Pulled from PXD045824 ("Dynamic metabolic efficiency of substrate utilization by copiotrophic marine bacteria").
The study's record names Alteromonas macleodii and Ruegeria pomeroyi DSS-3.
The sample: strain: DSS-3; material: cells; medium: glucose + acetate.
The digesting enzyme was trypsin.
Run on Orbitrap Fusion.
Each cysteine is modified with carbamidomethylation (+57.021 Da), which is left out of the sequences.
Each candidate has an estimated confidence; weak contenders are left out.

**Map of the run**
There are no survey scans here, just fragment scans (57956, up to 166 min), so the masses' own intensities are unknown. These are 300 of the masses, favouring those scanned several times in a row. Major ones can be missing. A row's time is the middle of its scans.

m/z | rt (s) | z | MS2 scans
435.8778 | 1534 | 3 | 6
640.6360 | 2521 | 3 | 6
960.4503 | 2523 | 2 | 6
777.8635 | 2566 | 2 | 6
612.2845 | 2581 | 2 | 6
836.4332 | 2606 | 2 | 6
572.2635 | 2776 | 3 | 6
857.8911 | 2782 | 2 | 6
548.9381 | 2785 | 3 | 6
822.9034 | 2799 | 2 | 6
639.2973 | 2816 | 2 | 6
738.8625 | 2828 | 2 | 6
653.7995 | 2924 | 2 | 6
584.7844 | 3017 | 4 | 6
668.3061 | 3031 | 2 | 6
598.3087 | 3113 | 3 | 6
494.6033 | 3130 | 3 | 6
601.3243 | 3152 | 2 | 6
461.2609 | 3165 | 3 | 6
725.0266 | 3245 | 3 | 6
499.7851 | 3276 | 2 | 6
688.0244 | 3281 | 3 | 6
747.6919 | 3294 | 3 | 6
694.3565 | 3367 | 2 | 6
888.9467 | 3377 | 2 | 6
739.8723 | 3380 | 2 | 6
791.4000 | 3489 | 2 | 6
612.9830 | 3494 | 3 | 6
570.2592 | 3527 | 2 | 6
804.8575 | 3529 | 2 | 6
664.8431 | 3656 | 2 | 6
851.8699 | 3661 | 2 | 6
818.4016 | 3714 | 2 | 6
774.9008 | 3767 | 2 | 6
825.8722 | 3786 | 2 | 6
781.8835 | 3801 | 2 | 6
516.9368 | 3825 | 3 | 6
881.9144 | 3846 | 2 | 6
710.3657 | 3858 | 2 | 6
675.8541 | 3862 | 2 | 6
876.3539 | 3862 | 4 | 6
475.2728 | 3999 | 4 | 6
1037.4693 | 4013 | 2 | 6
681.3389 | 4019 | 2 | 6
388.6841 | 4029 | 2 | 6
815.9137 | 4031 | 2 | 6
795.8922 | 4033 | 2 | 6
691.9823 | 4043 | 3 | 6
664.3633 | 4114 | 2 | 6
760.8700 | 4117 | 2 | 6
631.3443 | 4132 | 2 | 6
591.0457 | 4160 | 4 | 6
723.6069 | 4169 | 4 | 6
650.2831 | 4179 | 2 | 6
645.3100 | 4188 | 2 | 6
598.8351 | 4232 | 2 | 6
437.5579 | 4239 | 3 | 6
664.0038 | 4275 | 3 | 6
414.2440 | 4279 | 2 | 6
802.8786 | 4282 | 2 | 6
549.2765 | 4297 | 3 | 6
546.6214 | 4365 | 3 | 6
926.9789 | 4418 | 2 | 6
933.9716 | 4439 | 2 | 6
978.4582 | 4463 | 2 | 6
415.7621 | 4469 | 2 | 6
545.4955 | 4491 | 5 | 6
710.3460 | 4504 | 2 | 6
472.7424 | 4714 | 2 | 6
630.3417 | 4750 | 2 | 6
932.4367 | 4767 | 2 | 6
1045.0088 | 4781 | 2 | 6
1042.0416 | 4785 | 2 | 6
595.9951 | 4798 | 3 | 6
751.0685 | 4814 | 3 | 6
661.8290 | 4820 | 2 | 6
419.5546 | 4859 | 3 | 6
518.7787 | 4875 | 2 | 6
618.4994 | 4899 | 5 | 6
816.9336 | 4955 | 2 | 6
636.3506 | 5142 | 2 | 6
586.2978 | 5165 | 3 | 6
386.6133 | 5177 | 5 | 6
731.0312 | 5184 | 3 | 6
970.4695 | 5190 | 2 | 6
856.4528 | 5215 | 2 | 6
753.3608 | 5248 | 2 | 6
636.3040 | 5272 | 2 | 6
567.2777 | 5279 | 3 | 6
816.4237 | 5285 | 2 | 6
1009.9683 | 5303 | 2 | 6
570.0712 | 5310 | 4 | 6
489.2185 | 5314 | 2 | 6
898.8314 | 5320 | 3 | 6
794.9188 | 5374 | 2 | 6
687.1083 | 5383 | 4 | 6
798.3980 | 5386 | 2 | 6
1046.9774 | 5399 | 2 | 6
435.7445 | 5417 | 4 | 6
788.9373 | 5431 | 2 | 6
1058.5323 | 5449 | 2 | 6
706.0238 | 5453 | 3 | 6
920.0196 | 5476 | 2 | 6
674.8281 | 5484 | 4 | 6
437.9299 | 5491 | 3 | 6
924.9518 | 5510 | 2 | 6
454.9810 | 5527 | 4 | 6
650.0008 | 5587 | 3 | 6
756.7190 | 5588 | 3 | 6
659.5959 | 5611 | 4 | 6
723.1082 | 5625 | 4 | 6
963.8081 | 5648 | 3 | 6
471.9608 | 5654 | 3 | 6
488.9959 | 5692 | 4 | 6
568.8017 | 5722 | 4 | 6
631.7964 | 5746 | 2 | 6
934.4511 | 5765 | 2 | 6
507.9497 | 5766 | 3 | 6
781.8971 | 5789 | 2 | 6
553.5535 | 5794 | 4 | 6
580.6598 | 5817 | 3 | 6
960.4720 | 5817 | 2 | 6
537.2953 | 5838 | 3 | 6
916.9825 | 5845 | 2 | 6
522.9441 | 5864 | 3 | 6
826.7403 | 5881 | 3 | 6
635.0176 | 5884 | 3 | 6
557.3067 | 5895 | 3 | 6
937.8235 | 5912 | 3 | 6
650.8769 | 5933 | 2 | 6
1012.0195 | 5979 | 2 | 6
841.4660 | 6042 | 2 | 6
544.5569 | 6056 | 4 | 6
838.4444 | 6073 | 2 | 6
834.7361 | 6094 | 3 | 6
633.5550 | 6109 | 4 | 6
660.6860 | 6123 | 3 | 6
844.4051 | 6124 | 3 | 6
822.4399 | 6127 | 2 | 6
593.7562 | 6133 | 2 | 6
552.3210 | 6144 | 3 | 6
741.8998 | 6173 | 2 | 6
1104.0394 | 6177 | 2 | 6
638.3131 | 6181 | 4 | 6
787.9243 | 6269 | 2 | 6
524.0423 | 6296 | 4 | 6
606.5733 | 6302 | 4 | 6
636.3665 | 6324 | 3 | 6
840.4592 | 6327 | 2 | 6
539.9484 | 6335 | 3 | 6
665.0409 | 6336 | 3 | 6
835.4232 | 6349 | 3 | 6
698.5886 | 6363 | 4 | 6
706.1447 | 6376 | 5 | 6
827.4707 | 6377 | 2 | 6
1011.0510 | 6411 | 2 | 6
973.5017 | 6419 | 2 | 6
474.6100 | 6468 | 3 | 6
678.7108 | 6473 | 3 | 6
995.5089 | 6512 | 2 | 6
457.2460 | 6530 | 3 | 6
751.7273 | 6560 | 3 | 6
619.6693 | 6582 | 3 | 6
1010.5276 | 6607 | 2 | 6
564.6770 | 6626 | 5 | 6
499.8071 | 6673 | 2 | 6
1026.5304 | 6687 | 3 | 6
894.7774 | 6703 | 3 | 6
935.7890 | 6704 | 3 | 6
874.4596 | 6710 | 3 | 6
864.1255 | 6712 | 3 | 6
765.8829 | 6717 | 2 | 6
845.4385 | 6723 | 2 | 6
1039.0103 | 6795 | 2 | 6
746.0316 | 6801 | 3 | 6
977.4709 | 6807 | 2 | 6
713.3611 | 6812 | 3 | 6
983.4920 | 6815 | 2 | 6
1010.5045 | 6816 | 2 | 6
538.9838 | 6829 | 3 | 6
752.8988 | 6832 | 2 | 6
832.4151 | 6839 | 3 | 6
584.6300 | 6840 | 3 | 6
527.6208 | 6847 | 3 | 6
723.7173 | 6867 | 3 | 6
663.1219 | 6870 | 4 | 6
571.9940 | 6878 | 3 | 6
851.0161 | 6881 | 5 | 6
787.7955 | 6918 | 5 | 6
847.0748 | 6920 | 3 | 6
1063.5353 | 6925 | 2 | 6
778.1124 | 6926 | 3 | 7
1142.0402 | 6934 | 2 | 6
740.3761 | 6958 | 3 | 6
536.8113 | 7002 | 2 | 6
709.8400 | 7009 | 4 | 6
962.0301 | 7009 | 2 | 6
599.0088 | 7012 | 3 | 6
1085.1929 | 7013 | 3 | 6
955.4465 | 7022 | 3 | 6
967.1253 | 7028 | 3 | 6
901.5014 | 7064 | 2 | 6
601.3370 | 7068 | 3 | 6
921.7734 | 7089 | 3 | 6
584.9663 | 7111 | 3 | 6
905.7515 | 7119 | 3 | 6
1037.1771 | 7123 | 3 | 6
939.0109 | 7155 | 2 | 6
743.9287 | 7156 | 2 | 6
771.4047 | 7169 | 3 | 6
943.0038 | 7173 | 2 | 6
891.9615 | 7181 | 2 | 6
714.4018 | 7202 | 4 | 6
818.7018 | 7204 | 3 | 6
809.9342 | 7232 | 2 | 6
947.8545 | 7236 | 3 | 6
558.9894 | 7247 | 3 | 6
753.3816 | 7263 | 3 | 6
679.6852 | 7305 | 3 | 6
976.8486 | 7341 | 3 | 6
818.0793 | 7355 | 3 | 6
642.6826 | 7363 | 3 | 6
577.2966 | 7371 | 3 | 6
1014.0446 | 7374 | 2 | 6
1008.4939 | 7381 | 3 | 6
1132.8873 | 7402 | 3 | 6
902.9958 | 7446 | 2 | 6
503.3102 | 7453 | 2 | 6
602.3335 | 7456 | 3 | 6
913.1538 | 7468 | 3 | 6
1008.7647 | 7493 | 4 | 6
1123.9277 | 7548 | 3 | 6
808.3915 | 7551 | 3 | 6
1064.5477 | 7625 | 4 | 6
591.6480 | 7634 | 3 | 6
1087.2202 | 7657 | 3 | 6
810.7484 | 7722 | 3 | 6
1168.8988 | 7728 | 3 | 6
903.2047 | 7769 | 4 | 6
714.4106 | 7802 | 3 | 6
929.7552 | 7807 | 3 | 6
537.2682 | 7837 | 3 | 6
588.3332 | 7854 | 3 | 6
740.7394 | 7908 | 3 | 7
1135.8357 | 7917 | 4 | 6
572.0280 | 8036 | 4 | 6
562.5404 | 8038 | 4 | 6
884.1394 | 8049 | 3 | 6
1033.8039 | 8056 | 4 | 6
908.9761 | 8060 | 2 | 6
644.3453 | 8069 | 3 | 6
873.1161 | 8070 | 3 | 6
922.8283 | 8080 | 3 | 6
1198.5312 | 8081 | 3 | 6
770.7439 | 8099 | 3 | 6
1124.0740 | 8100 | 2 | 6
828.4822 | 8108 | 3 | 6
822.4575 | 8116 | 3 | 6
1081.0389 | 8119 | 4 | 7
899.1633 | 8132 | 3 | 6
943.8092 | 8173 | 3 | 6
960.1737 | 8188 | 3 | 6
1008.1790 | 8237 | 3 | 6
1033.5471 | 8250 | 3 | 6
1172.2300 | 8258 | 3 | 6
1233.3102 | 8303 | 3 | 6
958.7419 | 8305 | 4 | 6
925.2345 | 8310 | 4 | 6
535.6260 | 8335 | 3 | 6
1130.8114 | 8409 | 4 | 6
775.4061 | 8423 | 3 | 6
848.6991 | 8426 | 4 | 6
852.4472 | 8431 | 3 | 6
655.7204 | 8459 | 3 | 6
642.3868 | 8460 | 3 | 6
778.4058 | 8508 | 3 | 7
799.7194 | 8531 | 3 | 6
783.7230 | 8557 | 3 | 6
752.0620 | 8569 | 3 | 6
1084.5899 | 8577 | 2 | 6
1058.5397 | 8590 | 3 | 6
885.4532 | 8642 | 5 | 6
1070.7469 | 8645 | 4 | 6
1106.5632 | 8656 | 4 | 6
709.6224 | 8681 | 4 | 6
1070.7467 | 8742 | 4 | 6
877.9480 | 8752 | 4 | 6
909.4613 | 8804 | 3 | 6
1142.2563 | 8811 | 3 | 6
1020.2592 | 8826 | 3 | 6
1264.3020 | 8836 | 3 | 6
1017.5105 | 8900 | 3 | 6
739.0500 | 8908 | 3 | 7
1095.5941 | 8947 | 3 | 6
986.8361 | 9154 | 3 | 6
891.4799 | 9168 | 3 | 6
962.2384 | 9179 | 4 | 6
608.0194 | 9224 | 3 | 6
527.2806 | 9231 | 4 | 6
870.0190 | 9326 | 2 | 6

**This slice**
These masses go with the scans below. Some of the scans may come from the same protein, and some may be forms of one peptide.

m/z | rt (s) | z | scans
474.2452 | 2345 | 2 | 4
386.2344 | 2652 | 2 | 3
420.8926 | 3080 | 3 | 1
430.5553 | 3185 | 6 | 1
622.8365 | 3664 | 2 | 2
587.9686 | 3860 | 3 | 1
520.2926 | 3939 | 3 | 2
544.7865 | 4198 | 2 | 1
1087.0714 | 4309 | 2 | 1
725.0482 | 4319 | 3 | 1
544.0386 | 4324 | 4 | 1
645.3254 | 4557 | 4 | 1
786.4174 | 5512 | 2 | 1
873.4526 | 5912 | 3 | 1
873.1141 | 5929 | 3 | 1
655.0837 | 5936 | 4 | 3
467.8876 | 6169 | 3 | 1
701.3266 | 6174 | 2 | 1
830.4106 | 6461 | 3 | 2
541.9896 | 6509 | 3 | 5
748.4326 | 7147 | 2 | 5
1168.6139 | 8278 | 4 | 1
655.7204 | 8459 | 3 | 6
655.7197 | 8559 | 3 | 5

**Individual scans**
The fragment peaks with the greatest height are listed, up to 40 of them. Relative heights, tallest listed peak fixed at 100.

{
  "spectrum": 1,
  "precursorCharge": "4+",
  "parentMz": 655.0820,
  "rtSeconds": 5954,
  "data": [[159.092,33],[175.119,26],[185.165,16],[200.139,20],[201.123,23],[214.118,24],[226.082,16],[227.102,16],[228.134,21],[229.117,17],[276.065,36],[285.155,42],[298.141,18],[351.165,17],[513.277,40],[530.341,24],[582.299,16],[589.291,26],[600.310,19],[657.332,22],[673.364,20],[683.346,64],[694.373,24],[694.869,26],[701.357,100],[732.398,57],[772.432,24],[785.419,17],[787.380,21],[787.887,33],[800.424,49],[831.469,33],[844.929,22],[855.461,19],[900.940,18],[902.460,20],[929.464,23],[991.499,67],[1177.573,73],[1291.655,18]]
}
Annotation: 530.34 is y(4), 732.40 is y(6), 831.47 is y(7), 991.50 is y(8), 1177.57 is y(9), 589.29 is y(9)²⁺, 844.93 is y(14)²⁺, 513.28 is b(4), 600.31 is b(5), 701.36 is b(6), 800.42 is b(7), 929.46 is b(8), 200.14 is y(3)-NH3²⁺, 900.94 is y(15)-NH3²⁺, 582.30 is b(5)-H2O, 683.35 is b(6)-H2O, 673.36 is a(6), 772.43 is a(7), 201.12 is int(TV), 228.13 is int(LN), 229.12 is int(VE), 285.16 is int(NGL), 159.09 is W immonium
Call: IRQDSTVENGLNLWCVSDNLRK, probability 90%
Protein: Aspartate-semialdehyde dehydrogenase (asd, Q5LM52)

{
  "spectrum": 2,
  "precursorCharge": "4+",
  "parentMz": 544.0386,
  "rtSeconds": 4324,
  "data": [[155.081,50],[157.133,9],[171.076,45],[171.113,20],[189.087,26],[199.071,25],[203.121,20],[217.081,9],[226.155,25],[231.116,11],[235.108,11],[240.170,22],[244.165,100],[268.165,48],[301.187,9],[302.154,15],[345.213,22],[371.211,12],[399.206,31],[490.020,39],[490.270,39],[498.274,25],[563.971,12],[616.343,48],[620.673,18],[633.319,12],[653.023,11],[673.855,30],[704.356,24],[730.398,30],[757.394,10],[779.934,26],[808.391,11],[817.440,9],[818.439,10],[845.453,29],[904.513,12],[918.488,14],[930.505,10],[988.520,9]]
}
Annotation: 244.17 is y(2), 345.21 is y(3), 818.44 is y(8), 616.34 is y(11)²⁺, 673.86 is y(12)²⁺, 730.40 is y(13)²⁺, 779.93 is y(14)²⁺, 845.45 is y(15)²⁺, 563.97 is y(15)³⁺, 930.51 is y(17)²⁺, 620.67 is y(17)³⁺, 653.02 is y(18)³⁺, 490.02 is y(18)⁴⁺, 217.08 is b(2), 226.16 is y(2)-H2O, 704.36 is y(7)-NH3, 199.07 is b(2)-H2O, 189.09 is a(2), 155.08 is int(PG), 171.11 is int(GI), 203.12 is int(MV-CO), 231.12 is int(MV), 268.17 is int(PGI), 302.15 is int(GIM), 399.21 is int(PGIM), 498.27 is int(PGIMV), 490.27 is y(18)⁴⁺ isotope
Call: ESPGIMVIDKREPGGYVTPK, probability 99%
Protein: Aspartate-semialdehyde dehydrogenase (asd, Q5LM52)

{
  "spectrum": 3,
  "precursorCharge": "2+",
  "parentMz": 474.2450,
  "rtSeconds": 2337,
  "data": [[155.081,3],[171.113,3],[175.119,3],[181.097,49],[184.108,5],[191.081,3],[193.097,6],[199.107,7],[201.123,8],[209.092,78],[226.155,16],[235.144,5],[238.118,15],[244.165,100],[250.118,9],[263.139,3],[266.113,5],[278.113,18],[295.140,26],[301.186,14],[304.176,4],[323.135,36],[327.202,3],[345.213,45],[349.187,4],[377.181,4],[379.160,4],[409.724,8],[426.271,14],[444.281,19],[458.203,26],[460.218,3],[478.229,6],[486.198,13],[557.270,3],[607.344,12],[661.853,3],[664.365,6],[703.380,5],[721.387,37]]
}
Annotation: 244.17 is y(2), 345.21 is y(3), 444.28 is y(4), 607.34 is y(5), 304.18 is y(5)²⁺, 664.37 is y(6), 721.39 is y(7), 409.72 is y(8)²⁺, 226.16 is y(2)-H2O, 327.20 is y(3)-H2O, 426.27 is y(4)-H2O, 703.38 is y(7)-H2O, 209.09 is b(2)-H2O, 266.11 is b(3)-H2O, 323.14 is b(4)-H2O, 486.20 is b(5)-H2O, 199.11 is a(2), 155.08 is int(PG), 201.12 is int(VT), 235.14 is int(YV-CO), 263.14 is int(YV), 278.11 is int(GGY), 377.18 is int(GGYV)
Call: EPGGYVTPK, probability 99%
Protein: Aspartate-semialdehyde dehydrogenase (asd, Q5LM52)

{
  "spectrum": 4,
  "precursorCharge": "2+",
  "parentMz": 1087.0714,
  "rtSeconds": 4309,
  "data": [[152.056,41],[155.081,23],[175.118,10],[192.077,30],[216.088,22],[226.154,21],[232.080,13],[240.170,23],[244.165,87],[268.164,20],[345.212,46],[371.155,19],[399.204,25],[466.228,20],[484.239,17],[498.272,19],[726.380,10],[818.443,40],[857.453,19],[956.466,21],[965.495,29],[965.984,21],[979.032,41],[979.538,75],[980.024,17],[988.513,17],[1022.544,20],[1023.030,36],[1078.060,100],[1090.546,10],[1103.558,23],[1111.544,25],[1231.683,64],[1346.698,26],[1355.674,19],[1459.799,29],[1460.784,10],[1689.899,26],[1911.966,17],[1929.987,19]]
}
Same neutral mass as scan 2, in a different charge state and at about the same time. The peaks in common include that scan's y(2), y(3) and y(8).
Annotation: 244.17 is y(2), 345.21 is y(3), 818.44 is y(8), 1231.68 is y(11), 1346.70 is y(12), 1459.80 is y(13), 1689.90 is y(15), 979.03 is y(18)²⁺, 1022.54 is y(19)²⁺, 371.16 is b(4), 484.24 is b(5), 1355.67 is b(12), 1929.99 is b(18), 965.50 is b(18)²⁺, 226.15 is y(2)-H2O, 466.23 is b(5)-H2O, 1911.97 is b(18)-H2O, 1078.06 is parent-H2O²⁺, 155.08 is int(PG), 268.16 is int(PGI), 399.20 is int(PGIM), 498.27 is int(PGIMV), 979.54 is y(18)²⁺ isotope
Call: ESPGIMVIDKREPGGYVTPK, probability 99%
Protein: Aspartate-semialdehyde dehydrogenase (asd, Q5LM52)

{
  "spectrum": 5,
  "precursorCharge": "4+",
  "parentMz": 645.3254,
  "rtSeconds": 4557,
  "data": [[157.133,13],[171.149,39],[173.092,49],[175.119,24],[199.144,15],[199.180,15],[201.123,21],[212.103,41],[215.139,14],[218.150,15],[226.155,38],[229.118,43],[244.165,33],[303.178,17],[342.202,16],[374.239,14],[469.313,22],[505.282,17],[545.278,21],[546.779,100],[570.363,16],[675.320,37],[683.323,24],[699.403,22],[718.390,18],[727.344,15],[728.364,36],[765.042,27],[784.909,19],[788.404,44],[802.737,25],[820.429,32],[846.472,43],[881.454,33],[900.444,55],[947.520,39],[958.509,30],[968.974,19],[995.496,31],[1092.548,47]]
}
Annotation: 175.12 is y(1), 303.18 is y(3), 728.36 is y(13)²⁺, 784.91 is y(14)²⁺, 820.43 is y(15)²⁺, 900.44 is y(16)²⁺, 968.97 is y(17)²⁺, 727.34 is y(19)³⁺, 765.04 is y(20)³⁺, 802.74 is y(21)³⁺, 173.09 is b(2)
Call: TAILDQHCAINTALQERNPEGAR, probability 90%
Protein: Pyruvate dehydrogenase complex repressor (pdhR, Q5LNH4)
Apparently also in the isolation window: LDLTFETPKPK (2+), giving 229.12 is b(2), 244.17 is y(2), 342.20 is b(3), 469.31 is y(4), 570.36 is y(5), 699.40 is y(6), 846.47 is y(7), 947.52 is y(8)

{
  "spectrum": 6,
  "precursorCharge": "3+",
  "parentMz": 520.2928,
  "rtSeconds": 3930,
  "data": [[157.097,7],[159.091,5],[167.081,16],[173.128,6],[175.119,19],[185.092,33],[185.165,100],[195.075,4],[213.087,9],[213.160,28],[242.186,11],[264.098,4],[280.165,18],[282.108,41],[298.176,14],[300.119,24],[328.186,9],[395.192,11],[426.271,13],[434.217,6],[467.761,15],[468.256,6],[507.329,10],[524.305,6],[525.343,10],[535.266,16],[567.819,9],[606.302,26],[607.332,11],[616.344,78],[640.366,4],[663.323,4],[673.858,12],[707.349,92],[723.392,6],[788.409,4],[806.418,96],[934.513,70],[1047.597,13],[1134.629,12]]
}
Annotation: 175.12 is y(1), 434.22 is y(3), 535.27 is y(4), 606.30 is y(5), 707.35 is y(6), 806.42 is y(7), 934.51 is y(8), 467.76 is y(8)²⁺, 1047.60 is y(9), 524.31 is y(9)²⁺, 1134.63 is y(10), 567.82 is y(10)²⁺, 616.34 is y(11)²⁺, 673.86 is y(12)²⁺, 723.39 is y(13)²⁺, 213.16 is b(2), 328.19 is b(3), 788.41 is y(7)-H2O, 185.17 is a(2), 157.10 is int(PS-CO), 167.08 is int(PS-H2O), 185.09 is int(PS), 213.09 is int(DP), 242.19 is int(IK), 280.17 is int(PSI-H2O), 282.11 is int(DPS-H2O), 298.18 is int(PSI), 300.12 is int(DPS), 426.27 is int(PSIK), 525.34 is int(PSIKV)
Call: IVDPSIKVTATCVR, probability 99%
Protein: Aspartate-semialdehyde dehydrogenase (asd, Q5LM52)

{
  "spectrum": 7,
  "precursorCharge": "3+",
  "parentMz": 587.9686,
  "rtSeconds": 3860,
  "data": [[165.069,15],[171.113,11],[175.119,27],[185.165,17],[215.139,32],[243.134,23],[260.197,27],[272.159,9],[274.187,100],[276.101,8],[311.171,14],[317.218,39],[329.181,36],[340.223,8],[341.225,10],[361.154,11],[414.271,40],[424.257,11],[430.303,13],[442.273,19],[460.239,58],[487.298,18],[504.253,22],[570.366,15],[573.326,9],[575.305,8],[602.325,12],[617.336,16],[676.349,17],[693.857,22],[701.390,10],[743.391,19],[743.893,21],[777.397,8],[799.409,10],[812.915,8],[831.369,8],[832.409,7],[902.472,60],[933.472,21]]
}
Annotation: 175.12 is y(1), 831.37 is y(7), 341.23 is b(3), 185.17 is a(2)
Call: VIQAIYDKMETAHSR, probability 60%; none of these, probability 40%
Protein: Pyruvate dehydrogenase complex repressor (pdhR, Q5LNH4), if the peptide is right

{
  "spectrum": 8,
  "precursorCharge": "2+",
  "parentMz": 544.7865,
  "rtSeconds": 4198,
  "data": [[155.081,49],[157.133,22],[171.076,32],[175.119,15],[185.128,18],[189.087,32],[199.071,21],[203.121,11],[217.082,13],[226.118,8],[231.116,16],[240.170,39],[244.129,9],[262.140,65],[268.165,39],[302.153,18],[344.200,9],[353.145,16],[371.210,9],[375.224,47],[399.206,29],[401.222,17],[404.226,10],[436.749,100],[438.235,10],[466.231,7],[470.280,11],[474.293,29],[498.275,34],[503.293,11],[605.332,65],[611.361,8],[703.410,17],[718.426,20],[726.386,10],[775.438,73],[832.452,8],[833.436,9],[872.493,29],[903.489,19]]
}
Relative to scan 4, this peptide measures about 1084.57 Da lighter. Moved by the same mass, divided by the ion's charge: that scan's y(13) to 375.22 (y(3) here), y(15) to 605.33 (y(5) here), y(18)²⁺ to 436.75 (y(8)²⁺ here).
Annotation: 262.14 is y(2), 375.22 is y(3), 474.29 is y(4), 605.33 is y(5), 775.44 is y(7), 872.49 is y(8), 436.75 is y(8)²⁺, 217.08 is b(2), 244.13 is y(2)-H2O, 199.07 is b(2)-H2O, 353.15 is b(4)-H2O, 466.23 is b(5)-H2O, 189.09 is a(2), 155.08 is int(PG), 203.12 is int(MV-CO), 231.12 is int(MV), 268.17 is int(PGI), 302.15 is int(GIM), 344.20 is int(IMV), 399.21 is int(PGIM), 401.22 is int(GIMV), 498.28 is int(PGIMV), 611.36 is int(PGIMVI)
Call: ESPGIMVIDK, probability 99%
Protein: Aspartate-semialdehyde dehydrogenase (asd, Q5LM52)

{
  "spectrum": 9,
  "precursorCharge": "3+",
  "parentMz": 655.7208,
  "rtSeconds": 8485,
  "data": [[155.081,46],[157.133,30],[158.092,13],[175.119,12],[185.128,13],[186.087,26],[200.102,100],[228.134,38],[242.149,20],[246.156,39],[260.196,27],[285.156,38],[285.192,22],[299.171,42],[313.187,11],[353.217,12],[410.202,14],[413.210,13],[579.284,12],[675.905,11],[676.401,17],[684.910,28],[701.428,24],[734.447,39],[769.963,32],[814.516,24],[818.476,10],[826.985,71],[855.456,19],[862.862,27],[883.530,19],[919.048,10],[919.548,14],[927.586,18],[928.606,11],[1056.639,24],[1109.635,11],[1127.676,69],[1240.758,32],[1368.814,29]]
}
Annotation: 260.20 is y(2), 701.43 is y(6), 814.52 is y(7), 1056.64 is y(9), 1127.68 is y(10), 1240.76 is y(11), 1368.81 is y(12), 684.91 is y(12)²⁺, 734.45 is y(13)²⁺, 769.96 is y(14)²⁺, 826.99 is y(15)²⁺, 883.53 is y(16)²⁺, 919.05 is y(17)²⁺, 200.10 is b(3), 313.19 is b(4), 675.91 is y(12)-H2O²⁺, 676.40 is y(12)-NH3²⁺, 818.48 is y(15)-NH3²⁺, 410.20 is b(5)-NH3, 285.19 is a(4), 157.13 is int(AL-CO), 158.09 is int(NA-CO), 185.13 is int(AL), 186.09 is int(NA), 228.13 is int(LN), 242.15 is int(QI), 285.16 is int(NAV), 299.17 is int(ALN), 413.21 is int(NAVQ), 919.55 is y(17)²⁺ isotope
Call: GAALNAVQIAELLGREVLK, probability 99%
Protein: Aspartate-semialdehyde dehydrogenase (asd, Q5LM52)

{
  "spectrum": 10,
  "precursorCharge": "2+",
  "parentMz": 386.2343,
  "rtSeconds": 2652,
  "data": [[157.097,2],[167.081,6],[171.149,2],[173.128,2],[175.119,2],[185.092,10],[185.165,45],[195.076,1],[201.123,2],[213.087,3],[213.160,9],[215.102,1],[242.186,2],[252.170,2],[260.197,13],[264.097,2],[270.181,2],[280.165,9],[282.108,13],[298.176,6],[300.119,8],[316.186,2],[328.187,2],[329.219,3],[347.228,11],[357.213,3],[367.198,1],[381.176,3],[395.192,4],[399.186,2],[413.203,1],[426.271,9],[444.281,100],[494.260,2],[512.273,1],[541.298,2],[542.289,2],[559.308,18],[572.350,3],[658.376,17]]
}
Against scan 6, this peptide measures about 787.40 Da lighter. Shared peaks include scan 6's b(2) and b(3). Moved by the same mass: scan 6's y(9) to 260.20 (y(2) here), y(10) to 347.23 (y(3) here).
Annotation: 260.20 is y(2), 347.23 is y(3), 444.28 is y(4), 559.31 is y(5), 658.38 is y(6), 213.16 is b(2), 328.19 is b(3), 512.27 is b(5), 242.19 is y(2)-H2O, 329.22 is y(3)-H2O, 426.27 is y(4)-H2O, 541.30 is y(5)-H2O, 494.26 is b(5)-H2O, 185.17 is a(2), 157.10 is int(PS-CO), 167.08 is int(PS-H2O), 173.13 is int(SI-CO), 185.09 is int(PS), 201.12 is int(SI), 213.09 is int(DP), 215.10 is int(VD), 280.17 is int(PSI-H2O), 282.11 is int(DPS-H2O), 298.18 is int(PSI), 300.12 is int(DPS), 399.19 is int(VDPS), 413.20 is int(DPSI)
Call: IVDPSIK, probability 99%
Protein: Aspartate-semialdehyde dehydrogenase (asd, Q5LM52)

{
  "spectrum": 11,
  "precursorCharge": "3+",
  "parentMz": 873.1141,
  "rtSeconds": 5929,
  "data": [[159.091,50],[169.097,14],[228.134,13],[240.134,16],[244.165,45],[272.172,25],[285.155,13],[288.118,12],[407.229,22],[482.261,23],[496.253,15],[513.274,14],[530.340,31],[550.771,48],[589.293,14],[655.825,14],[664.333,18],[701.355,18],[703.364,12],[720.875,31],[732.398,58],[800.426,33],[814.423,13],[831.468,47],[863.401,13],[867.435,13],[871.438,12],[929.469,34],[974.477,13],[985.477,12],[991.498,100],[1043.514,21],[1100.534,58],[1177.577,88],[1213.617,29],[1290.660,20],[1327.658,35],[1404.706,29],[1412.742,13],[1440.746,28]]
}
The same neutral mass as scan 1, at another charge and at about the same time. Shared peaks include scan 1's b(7), b(8), y(4), y(6), y(7), y(8), y(9) and y(9)²⁺.
Annotation: 530.34 is y(4), 732.40 is y(6), 831.47 is y(7), 991.50 is y(8), 496.25 is y(8)²⁺, 1177.58 is y(9), 589.29 is y(9)²⁺, 1290.66 is y(10), 1404.71 is y(11), 513.27 is b(4), 701.36 is b(6), 800.43 is b(7), 929.47 is b(8), 1043.51 is b(9), 1100.53 is b(10), 550.77 is b(10)²⁺, 1213.62 is b(11), 1327.66 is b(12), 664.33 is b(12)²⁺, 1440.75 is b(13), 720.88 is b(13)²⁺, 407.23 is y(7)-H2O²⁺, 974.48 is y(8)-NH3, 655.83 is b(12)-NH3²⁺, 1412.74 is a(13), 867.44 is parent-NH3³⁺, 228.13 is int(LN), 285.16 is int(NGL), 159.09 is W immonium
Call: IRQDSTVENGLNLWCVSDNLRK, probability 90%
Protein: Aspartate-semialdehyde dehydrogenase (asd, Q5LM52)

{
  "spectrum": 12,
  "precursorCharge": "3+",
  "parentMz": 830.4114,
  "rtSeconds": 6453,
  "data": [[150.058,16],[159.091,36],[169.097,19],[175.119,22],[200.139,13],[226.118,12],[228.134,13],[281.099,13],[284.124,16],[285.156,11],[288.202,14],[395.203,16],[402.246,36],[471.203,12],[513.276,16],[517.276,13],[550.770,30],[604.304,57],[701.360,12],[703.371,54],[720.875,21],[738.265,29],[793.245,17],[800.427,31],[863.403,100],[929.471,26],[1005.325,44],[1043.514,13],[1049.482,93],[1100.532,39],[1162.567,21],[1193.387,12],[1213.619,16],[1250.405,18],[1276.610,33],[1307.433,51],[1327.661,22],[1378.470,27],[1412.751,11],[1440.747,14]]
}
Against scan 1, this peptide measures about 128.09 Da lighter. Recurring here: that scan's b(4), b(6), b(7) and b(8). Shifted by that mass: scan 1's y(4) to 402.25 (y(3) here), y(6) to 604.30 (y(5) here), y(7) to 703.37 (y(6) here), y(8) to 863.40 (y(7) here), y(9) to 1049.48 (y(8) here).
Annotation: 175.12 is y(1), 288.20 is y(2), 402.25 is y(3), 517.28 is y(4), 604.30 is y(5), 703.37 is y(6), 863.40 is y(7), 1049.48 is y(8), 1162.57 is y(9), 1276.61 is y(10), 513.28 is b(4), 701.36 is b(6), 800.43 is b(7), 929.47 is b(8), 1043.51 is b(9), 1100.53 is b(10), 550.77 is b(10)²⁺, 1213.62 is b(11), 1327.66 is b(12), 1440.75 is b(13), 720.88 is b(13)²⁺, 1412.75 is a(13), 200.14 is int(LN-CO), 228.13 is int(LN), 285.16 is int(NGL), 159.09 is W immonium
Call: IRQDSTVENGLNLWCVSDNLR, probability 99%
Protein: Aspartate-semialdehyde dehydrogenase (asd, Q5LM52)

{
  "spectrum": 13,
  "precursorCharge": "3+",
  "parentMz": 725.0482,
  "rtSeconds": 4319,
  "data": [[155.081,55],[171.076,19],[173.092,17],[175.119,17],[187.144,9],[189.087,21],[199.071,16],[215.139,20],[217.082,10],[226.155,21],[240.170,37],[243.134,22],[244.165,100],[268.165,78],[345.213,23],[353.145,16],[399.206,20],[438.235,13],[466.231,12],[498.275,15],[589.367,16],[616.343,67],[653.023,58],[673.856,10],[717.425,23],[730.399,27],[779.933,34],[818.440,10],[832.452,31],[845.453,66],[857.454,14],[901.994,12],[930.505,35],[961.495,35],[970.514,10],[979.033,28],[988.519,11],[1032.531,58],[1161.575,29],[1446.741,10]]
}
Same neutral mass as scan 2, in a different charge state and at about the same time. Recurring here: scan 2's y(8), y(11)²⁺, y(12)²⁺, y(13)²⁺, y(14)²⁺, y(15)²⁺, y(17)²⁺ and y(18)³⁺.
Annotation: 244.17 is y(2), 345.21 is y(3), 818.44 is y(8), 616.34 is y(11)²⁺, 673.86 is y(12)²⁺, 730.40 is y(13)²⁺, 779.93 is y(14)²⁺, 845.45 is y(15)²⁺, 901.99 is y(16)²⁺, 930.51 is y(17)²⁺, 979.03 is y(18)²⁺, 653.02 is y(18)³⁺, 217.08 is b(2), 226.16 is y(2)-H2O, 970.51 is y(18)-NH3²⁺, 199.07 is b(2)-H2O, 353.15 is b(4)-H2O, 466.23 is b(5)-H2O, 189.09 is a(2), 155.08 is int(PG), 268.17 is int(PGI), 399.21 is int(PGIM), 498.28 is int(PGIMV)
Call: ESPGIMVIDKREPGGYVTPK, probability 99%
Protein: Aspartate-semialdehyde dehydrogenase (asd, Q5LM52)
Apparently also in the isolation window: ATLEAEDQSTLLR (2+), giving 173.09 is b(2), 175.12 is y(1), 589.37 is y(5), 717.43 is y(6), 832.45 is y(7), 961.50 is y(8), 1032.53 is y(9), 1161.58 is y(10)

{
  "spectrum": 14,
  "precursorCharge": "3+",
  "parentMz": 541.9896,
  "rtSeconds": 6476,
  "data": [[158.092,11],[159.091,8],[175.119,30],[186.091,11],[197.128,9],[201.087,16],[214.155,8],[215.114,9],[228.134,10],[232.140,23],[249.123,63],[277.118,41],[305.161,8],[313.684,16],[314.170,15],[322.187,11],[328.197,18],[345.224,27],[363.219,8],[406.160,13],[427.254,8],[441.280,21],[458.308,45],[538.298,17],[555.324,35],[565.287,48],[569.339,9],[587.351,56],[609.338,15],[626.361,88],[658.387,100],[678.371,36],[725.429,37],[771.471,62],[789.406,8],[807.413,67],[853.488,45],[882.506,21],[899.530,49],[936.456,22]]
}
Annotation: 175.12 is y(1), 232.14 is y(2), 345.22 is y(3), 458.31 is y(4), 587.35 is y(5), 658.39 is y(6), 771.47 is y(7), 899.53 is y(8), 328.20 is b(4), 441.28 is b(5), 555.32 is b(6), 626.36 is b(7), 313.68 is b(7)²⁺, 725.43 is b(8), 363.22 is b(8)²⁺, 853.49 is b(9), 158.09 is y(1)-NH3, 215.11 is y(2)-NH3, 569.34 is y(5)-H2O, 882.51 is y(8)-NH3, 538.30 is b(6)-NH3, 609.34 is b(7)-NH3, 201.09 is int(AE), 228.13 is int(LN), 314.17 is int(IAE), 427.25 is int(IAEL)
Call: KGAALNAVQIAELLGR, probability 99%
Protein: Aspartate-semialdehyde dehydrogenase (asd, Q5LM52)
Apparently also in the isolation window: FEELGWFR (2+), giving 277.12 is b(2), 322.19 is y(2), 406.16 is b(3), 565.29 is y(4), 678.37 is y(5), 807.41 is y(6), 936.46 is y(7)

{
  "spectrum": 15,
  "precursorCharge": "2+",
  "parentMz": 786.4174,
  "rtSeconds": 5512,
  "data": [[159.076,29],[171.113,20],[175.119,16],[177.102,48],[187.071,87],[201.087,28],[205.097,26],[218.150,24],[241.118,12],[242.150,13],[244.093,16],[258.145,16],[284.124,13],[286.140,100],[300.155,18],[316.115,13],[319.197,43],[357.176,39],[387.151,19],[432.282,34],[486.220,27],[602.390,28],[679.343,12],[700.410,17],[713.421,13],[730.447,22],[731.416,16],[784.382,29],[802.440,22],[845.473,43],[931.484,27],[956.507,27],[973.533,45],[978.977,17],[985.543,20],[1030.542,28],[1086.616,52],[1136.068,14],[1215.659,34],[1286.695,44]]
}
Annotation: 218.15 is y(2), 319.20 is y(3), 432.28 is y(4), 602.39 is y(6), 730.45 is y(7), 845.47 is y(8), 973.53 is y(9), 1086.62 is y(10), 1215.66 is y(11), 1286.70 is y(12), 187.07 is b(2), 286.14 is b(3), 357.18 is b(4), 486.22 is b(5), 713.42 is y(7)-NH3, 956.51 is y(9)-NH3, 159.08 is a(2), 258.15 is a(3), 171.11 is int(AV), 201.09 is int(AE), 242.15 is int(LQ), 244.09 is int(QD), 300.16 is int(VAE)
Call: DAVAELQDQGLLTAK, probability 99%
Protein: Pyruvate dehydrogenase complex repressor (pdhR, Q5LNH4)

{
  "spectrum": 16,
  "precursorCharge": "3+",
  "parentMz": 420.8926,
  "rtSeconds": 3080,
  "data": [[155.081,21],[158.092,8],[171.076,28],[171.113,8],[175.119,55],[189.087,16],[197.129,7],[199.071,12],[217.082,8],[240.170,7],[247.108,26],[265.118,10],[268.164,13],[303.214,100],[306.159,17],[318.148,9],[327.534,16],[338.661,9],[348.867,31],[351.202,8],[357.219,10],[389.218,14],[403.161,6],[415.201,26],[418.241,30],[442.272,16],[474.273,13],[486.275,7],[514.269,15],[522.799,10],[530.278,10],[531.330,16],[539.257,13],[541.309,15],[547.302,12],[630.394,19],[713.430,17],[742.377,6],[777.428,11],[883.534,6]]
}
Relative to scan 8, the neutral mass is about 172.10 Da heavier. The peaks in common include scan 8's b(2). Shifted by that mass, divided by the ion's charge: that scan's y(5) to 777.43 (y(6) here), y(8)²⁺ to 522.80 (y(9)²⁺ here).
Annotation: 175.12 is y(1), 303.21 is y(2), 418.24 is y(3), 531.33 is y(4), 630.39 is y(5), 777.43 is y(6), 389.22 is y(6)²⁺, 474.27 is y(8)²⁺, 522.80 is y(9)²⁺, 348.87 is y(9)³⁺, 217.08 is b(2), 158.09 is y(1)-NH3, 713.43 is y(6)-CH4SO, 357.22 is y(6)-CH4SO²⁺, 883.53 is y(8)-CH4SO, 442.27 is y(8)-CH4SO²⁺, 199.07 is b(2)-H2O, 189.09 is a(2), 155.08 is int(PG), 171.11 is int(GI), 268.16 is int(PGI), 318.15 is int(GIM(+15.99)), 415.20 is int(PGIM(+15.99)), 514.27 is int(PGIM(+15.99)V)
Call: ESPGIM(+15.99)VIDKR, probability 99%
Protein: Aspartate-semialdehyde dehydrogenase (asd, Q5LM52)

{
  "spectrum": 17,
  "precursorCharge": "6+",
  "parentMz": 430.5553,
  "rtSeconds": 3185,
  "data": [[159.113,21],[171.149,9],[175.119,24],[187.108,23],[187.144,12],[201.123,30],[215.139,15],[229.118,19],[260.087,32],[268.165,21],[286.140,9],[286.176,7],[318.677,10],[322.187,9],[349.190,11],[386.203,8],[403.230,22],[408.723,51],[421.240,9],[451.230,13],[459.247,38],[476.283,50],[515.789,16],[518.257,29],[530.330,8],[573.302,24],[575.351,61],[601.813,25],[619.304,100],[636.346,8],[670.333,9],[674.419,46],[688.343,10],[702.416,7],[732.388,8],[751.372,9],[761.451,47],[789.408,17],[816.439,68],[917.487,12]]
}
Annotation: 175.12 is y(1), 286.18 is b(3), 619.30 is b(11)²⁺, 268.17 is b(3)-H2O
Call: TAILDQHCAINTALQERNPEGAR, probability 45%; none of these, probability 55%
Protein: Pyruvate dehydrogenase complex repressor (pdhR, Q5LNH4), if the peptide is right
Apparently also in the isolation window: VSVVSTIR (2+), giving 187.11 is b(2), 476.28 is y(4), 575.35 is y(5), 674.42 is y(6), 761.45 is y(7)

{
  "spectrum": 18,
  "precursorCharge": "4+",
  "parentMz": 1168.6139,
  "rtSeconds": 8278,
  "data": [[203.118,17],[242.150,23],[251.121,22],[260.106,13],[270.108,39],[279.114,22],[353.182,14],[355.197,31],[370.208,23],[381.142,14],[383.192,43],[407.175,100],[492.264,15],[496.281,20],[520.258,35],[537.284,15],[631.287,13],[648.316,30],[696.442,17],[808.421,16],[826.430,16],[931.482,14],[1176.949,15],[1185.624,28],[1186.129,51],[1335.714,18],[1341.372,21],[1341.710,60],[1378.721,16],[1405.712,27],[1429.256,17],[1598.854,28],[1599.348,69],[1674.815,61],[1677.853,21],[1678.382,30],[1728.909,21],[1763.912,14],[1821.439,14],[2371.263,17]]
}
Annotation: no ion series assigned
Call: none found

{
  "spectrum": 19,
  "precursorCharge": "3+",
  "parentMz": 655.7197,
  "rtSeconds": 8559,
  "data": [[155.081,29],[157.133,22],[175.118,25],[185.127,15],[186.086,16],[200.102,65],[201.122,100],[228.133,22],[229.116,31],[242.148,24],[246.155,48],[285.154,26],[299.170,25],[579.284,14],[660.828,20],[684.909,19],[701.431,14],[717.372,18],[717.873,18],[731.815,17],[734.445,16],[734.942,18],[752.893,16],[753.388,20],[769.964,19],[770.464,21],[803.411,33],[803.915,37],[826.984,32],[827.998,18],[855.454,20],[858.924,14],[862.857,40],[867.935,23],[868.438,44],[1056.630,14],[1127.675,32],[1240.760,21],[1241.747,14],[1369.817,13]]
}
The same precursor as scan 9. Recurring here: that scan's y(6), y(9), y(10), y(11), y(12)²⁺, y(13)²⁺, y(14)²⁺ and y(15)²⁺.
Annotation: 701.43 is y(6), 1056.63 is y(9), 1127.68 is y(10), 1240.76 is y(11), 684.91 is y(12)²⁺, 734.45 is y(13)²⁺, 769.96 is y(14)²⁺, 826.98 is y(15)²⁺, 200.10 is b(3), 285.15 is int(NAV), 299.17 is int(ALN), 734.94 is y(13)²⁺ isotope, 770.46 is y(14)²⁺ isotope
Call: GAALNAVQIAELLGREVLK, probability 99%
Protein: Aspartate-semialdehyde dehydrogenase (asd, Q5LM52)

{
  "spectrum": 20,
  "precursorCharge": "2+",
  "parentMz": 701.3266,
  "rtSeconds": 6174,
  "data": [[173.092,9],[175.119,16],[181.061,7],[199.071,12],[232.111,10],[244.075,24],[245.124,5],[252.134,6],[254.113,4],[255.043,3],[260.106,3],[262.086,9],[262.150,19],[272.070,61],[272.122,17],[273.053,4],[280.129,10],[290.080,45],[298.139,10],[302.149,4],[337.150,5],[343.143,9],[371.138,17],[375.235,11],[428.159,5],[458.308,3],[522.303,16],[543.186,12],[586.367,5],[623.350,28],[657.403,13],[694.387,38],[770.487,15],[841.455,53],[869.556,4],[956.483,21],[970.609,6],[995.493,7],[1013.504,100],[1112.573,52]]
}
Annotation: 175.12 is y(1), 262.15 is y(2), 375.24 is y(3), 522.30 is y(4), 623.35 is y(5), 694.39 is y(6), 841.46 is y(7), 956.48 is y(8), 1013.50 is y(9), 1112.57 is y(10), 290.08 is b(2), 245.12 is y(2)-NH3, 995.49 is y(9)-H2O, 272.07 is b(2)-H2O, 371.14 is b(3)-H2O, 428.16 is b(4)-H2O, 543.19 is b(5)-H2O, 262.09 is a(2), 173.09 is int(AT), 232.11 is int(CV-CO), 260.11 is int(CV), 272.12 is int(VGD)
Call: ECVGDFATFISR, probability 99%
Protein: Aspartate-semialdehyde dehydrogenase (asd, Q5LM52)
Apparently also in the isolation window: TNDEAGDGTTTATVLAQAIVR (3+), giving 458.31 is y(4), 586.37 is y(5), 657.40 is y(6), 770.49 is y(7), 869.56 is y(8), 970.61 is y(9)

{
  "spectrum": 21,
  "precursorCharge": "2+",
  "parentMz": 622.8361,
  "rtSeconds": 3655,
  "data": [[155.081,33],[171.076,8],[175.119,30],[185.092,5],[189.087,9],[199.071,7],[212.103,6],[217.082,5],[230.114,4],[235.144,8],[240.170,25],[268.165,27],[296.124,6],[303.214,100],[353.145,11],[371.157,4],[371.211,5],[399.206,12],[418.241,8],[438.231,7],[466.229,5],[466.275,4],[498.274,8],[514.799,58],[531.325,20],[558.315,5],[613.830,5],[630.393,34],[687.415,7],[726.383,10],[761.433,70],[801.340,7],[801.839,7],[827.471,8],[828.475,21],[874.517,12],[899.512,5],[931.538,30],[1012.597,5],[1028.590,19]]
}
Against scan 16, the neutral mass is about 16.00 Da lighter. The peaks in common include that scan's b(2), y(1), y(2), y(3), y(4) and y(5). Shifted by that mass, divided by the ion's charge: that scan's y(6) to 761.43, y(8)²⁺ to 466.28, y(9)²⁺ to 514.80.
Annotation: 175.12 is y(1), 303.21 is y(2), 418.24 is y(3), 531.33 is y(4), 630.39 is y(5), 761.43 is y(6), 874.52 is y(7), 931.54 is y(8), 466.28 is y(8)²⁺, 1028.59 is y(9), 514.80 is y(9)²⁺, 558.32 is y(10)²⁺, 217.08 is b(2), 371.16 is b(4), 199.07 is b(2)-H2O, 296.12 is b(3)-H2O, 353.15 is b(4)-H2O, 466.23 is b(5)-H2O, 189.09 is a(2), 613.83 is parent-H2O²⁺, 155.08 is int(PG), 185.09 is int(SP), 268.17 is int(PGI), 399.21 is int(PGIM), 498.27 is int(PGIMV)
Call: ESPGIMVIDKR, probability 99%
Protein: Aspartate-semialdehyde dehydrogenase (asd, Q5LM52)

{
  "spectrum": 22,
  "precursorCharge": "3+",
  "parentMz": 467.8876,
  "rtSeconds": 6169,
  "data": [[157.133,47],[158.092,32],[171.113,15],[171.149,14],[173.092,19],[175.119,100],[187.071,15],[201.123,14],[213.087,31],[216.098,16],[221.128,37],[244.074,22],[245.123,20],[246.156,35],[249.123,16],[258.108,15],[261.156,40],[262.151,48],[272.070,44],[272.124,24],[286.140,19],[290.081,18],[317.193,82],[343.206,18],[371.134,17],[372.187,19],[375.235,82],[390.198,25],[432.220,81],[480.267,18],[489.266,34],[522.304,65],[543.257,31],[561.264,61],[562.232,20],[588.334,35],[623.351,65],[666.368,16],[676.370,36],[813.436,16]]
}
The same neutral mass as scan 20, in a different charge state and at about the same time. Shared peaks include scan 20's b(2), y(1), y(2), y(3), y(4) and y(5).
Annotation: 175.12 is y(1), 262.15 is y(2), 375.24 is y(3), 522.30 is y(4), 623.35 is y(5), 290.08 is b(2), 158.09 is y(1)-NH3, 245.12 is y(2)-NH3, 272.07 is b(2)-H2O, 371.13 is b(3)-H2O, 272.12 is int(VGD)
Call: ECVGDFATFISR, probability 99%
Protein: Aspartate-semialdehyde dehydrogenase (asd, Q5LM52)
Apparently also in the isolation window: TAAEGLVAVVVEGGK (3+), giving 173.09 is b(2), 261.16 is y(3), 390.20 is y(4), 489.27 is y(5), 588.33 is y(6)

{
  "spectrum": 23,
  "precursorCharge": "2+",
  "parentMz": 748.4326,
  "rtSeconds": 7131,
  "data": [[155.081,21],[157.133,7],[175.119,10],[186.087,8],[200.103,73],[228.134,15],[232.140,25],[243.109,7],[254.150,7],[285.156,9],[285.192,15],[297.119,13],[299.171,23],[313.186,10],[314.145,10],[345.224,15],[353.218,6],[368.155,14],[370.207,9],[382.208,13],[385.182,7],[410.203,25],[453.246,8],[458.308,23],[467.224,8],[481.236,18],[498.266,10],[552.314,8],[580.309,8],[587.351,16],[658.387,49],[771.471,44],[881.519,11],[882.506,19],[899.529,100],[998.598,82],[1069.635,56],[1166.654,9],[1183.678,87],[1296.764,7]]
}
Compared with scan 14, the neutral mass is about 128.10 Da lighter. Recurring here: scan 14's y(1), y(2), y(3), y(4), y(5), y(6), y(7) and y(8). Moved by the same mass: scan 14's b(4) to 200.10 (b(3) here), b(5) to 313.19 (b(4) here), b(7) to 498.27 (b(6) here).
Annotation: 175.12 is y(1), 232.14 is y(2), 345.22 is y(3), 458.31 is y(4), 587.35 is y(5), 658.39 is y(6), 771.47 is y(7), 899.53 is y(8), 998.60 is y(9), 1069.64 is y(10), 1183.68 is y(11), 1296.76 is y(12), 200.10 is b(3), 313.19 is b(4), 498.27 is b(6), 881.52 is y(8)-H2O, 882.51 is y(8)-NH3, 1166.65 is y(11)-NH3, 410.20 is b(5)-NH3, 481.24 is b(6)-NH3, 580.31 is b(7)-NH3, 285.19 is a(4), 186.09 is int(NA), 228.13 is int(LN), 285.16 is int(NAV), 299.17 is int(ALN), 370.21 is int(AALN)
Call: GAALNAVQIAELLGR, probability 99%
Protein: Aspartate-semialdehyde dehydrogenase (asd, Q5LM52)

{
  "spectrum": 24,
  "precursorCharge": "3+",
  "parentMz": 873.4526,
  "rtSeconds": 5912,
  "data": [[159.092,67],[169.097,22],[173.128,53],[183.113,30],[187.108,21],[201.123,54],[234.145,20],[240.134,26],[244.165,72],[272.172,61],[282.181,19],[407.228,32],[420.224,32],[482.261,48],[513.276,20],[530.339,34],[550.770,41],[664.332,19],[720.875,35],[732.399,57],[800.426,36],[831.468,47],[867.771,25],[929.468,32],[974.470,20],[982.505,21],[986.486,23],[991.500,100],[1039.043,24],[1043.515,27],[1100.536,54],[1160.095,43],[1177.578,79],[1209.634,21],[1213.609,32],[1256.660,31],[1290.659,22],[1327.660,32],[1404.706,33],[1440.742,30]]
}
Annotation: 530.34 is y(4), 732.40 is y(6), 831.47 is y(7), 991.50 is y(8), 1177.58 is y(9), 1290.66 is y(10), 1404.71 is y(11), 513.28 is b(4), 800.43 is b(7), 929.47 is b(8), 1043.52 is b(9), 1100.54 is b(10), 550.77 is b(10)²⁺, 1213.61 is b(11), 1327.66 is b(12), 664.33 is b(12)²⁺, 1440.74 is b(13), 720.88 is b(13)²⁺, 407.23 is y(7)-H2O²⁺, 974.47 is y(8)-NH3, 169.10 is int(VS-H2O), 173.13 is int(TV-CO), 183.11 is int(TV-H2O), 187.11 is int(VS), 201.12 is int(TV), 159.09 is W immonium
Call: IRQDSTVENGLNLWCVSDNLRK selected as M+1, probability 90%
Protein: Aspartate-semialdehyde dehydrogenase (asd, Q5LM52)

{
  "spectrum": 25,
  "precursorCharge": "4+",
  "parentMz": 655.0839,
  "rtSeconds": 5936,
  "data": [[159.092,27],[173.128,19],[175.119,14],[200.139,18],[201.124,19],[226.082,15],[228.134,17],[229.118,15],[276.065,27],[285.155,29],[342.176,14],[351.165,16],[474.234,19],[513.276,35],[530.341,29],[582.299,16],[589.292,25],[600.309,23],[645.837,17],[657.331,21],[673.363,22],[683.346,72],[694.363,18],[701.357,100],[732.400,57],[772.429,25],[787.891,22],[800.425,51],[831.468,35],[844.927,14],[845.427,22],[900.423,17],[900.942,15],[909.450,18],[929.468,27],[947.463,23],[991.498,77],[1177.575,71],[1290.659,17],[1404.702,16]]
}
Same precursor as scan 1 and at about the same time. The peaks in common include that scan's b(8), y(4), y(6), y(7), y(8), y(9), y(9)²⁺ and y(14)²⁺.
Annotation: 530.34 is y(4), 732.40 is y(6), 831.47 is y(7), 991.50 is y(8), 1177.58 is y(9), 589.29 is y(9)²⁺, 1290.66 is y(10), 645.84 is y(10)²⁺, 1404.70 is y(11), 844.93 is y(14)²⁺, 909.45 is y(15)²⁺, 513.28 is b(4), 600.31 is b(5), 701.36 is b(6), 800.43 is b(7), 929.47 is b(8), 200.14 is y(3)-NH3²⁺, 900.94 is y(15)-NH3²⁺, 582.30 is b(5)-H2O, 683.35 is b(6)-H2O, 342.18 is b(6)-H2O²⁺, 673.36 is a(6), 772.43 is a(7), 173.13 is int(TV-CO), 201.12 is int(TV), 228.13 is int(LN), 229.12 is int(VE), 285.16 is int(NGL), 159.09 is W immonium, 845.43 is y(14)²⁺ isotope
Call: IRQDSTVENGLNLWCVSDNLRK, probability 99%
Protein: Aspartate-semialdehyde dehydrogenase (asd, Q5LM52)

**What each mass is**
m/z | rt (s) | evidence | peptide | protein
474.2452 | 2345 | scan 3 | EPGGYVTPK | asd
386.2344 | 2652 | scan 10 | IVDPSIK | asd
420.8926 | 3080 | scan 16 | ESPGIM(+15.99)VIDKR | asd
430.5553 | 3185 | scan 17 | TAILDQHCAINTALQERNPEGAR (only a guess) | pdhR, if the peptide is right
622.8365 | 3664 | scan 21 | ESPGIMVIDKR | asd
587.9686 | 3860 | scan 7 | VIQAIYDKMETAHSR (uncertain) | pdhR, if the peptide is right
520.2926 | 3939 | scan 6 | IVDPSIKVTATCVR | asd
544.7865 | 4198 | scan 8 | ESPGIMVIDK | asd
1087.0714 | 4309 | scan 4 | ESPGIMVIDKREPGGYVTPK | asd
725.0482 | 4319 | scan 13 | ESPGIMVIDKREPGGYVTPK | asd
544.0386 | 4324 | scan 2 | ESPGIMVIDKREPGGYVTPK | asd
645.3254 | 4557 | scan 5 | TAILDQHCAINTALQERNPEGAR | pdhR
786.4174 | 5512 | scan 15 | DAVAELQDQGLLTAK | pdhR
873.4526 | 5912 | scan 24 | IRQDSTVENGLNLWCVSDNLRK selected as M+1 | asd
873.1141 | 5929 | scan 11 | IRQDSTVENGLNLWCVSDNLRK | asd
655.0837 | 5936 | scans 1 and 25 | IRQDSTVENGLNLWCVSDNLRK | asd
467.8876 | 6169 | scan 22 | ECVGDFATFISR | asd
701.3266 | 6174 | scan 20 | ECVGDFATFISR | asd
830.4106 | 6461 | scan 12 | IRQDSTVENGLNLWCVSDNLR | asd
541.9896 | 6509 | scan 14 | KGAALNAVQIAELLGR | asd
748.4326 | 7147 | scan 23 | GAALNAVQIAELLGR | asd
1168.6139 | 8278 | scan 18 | unlabelled | -
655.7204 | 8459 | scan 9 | GAALNAVQIAELLGREVLK | asd
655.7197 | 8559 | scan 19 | GAALNAVQIAELLGREVLK | asd

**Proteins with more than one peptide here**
- Scans 1, 2, 3, 4, 6, 8, 9, 10, 11, 12, 13, 14, 16, 19, 20, 21, 22, 23, 24 and 25: 12 peptides of Aspartate-semialdehyde dehydrogenase (asd, Q5LM52). These scans cover residues 223-236 and 266-338 of its 340 residues.
- Scans 5 and 15: 2 peptides of Pyruvate dehydrogenase complex repressor (pdhR, Q5LNH4). These scans cover residues 53-67 and 196-218 of its 256 residues. Scans 7 and 17 may belong here too.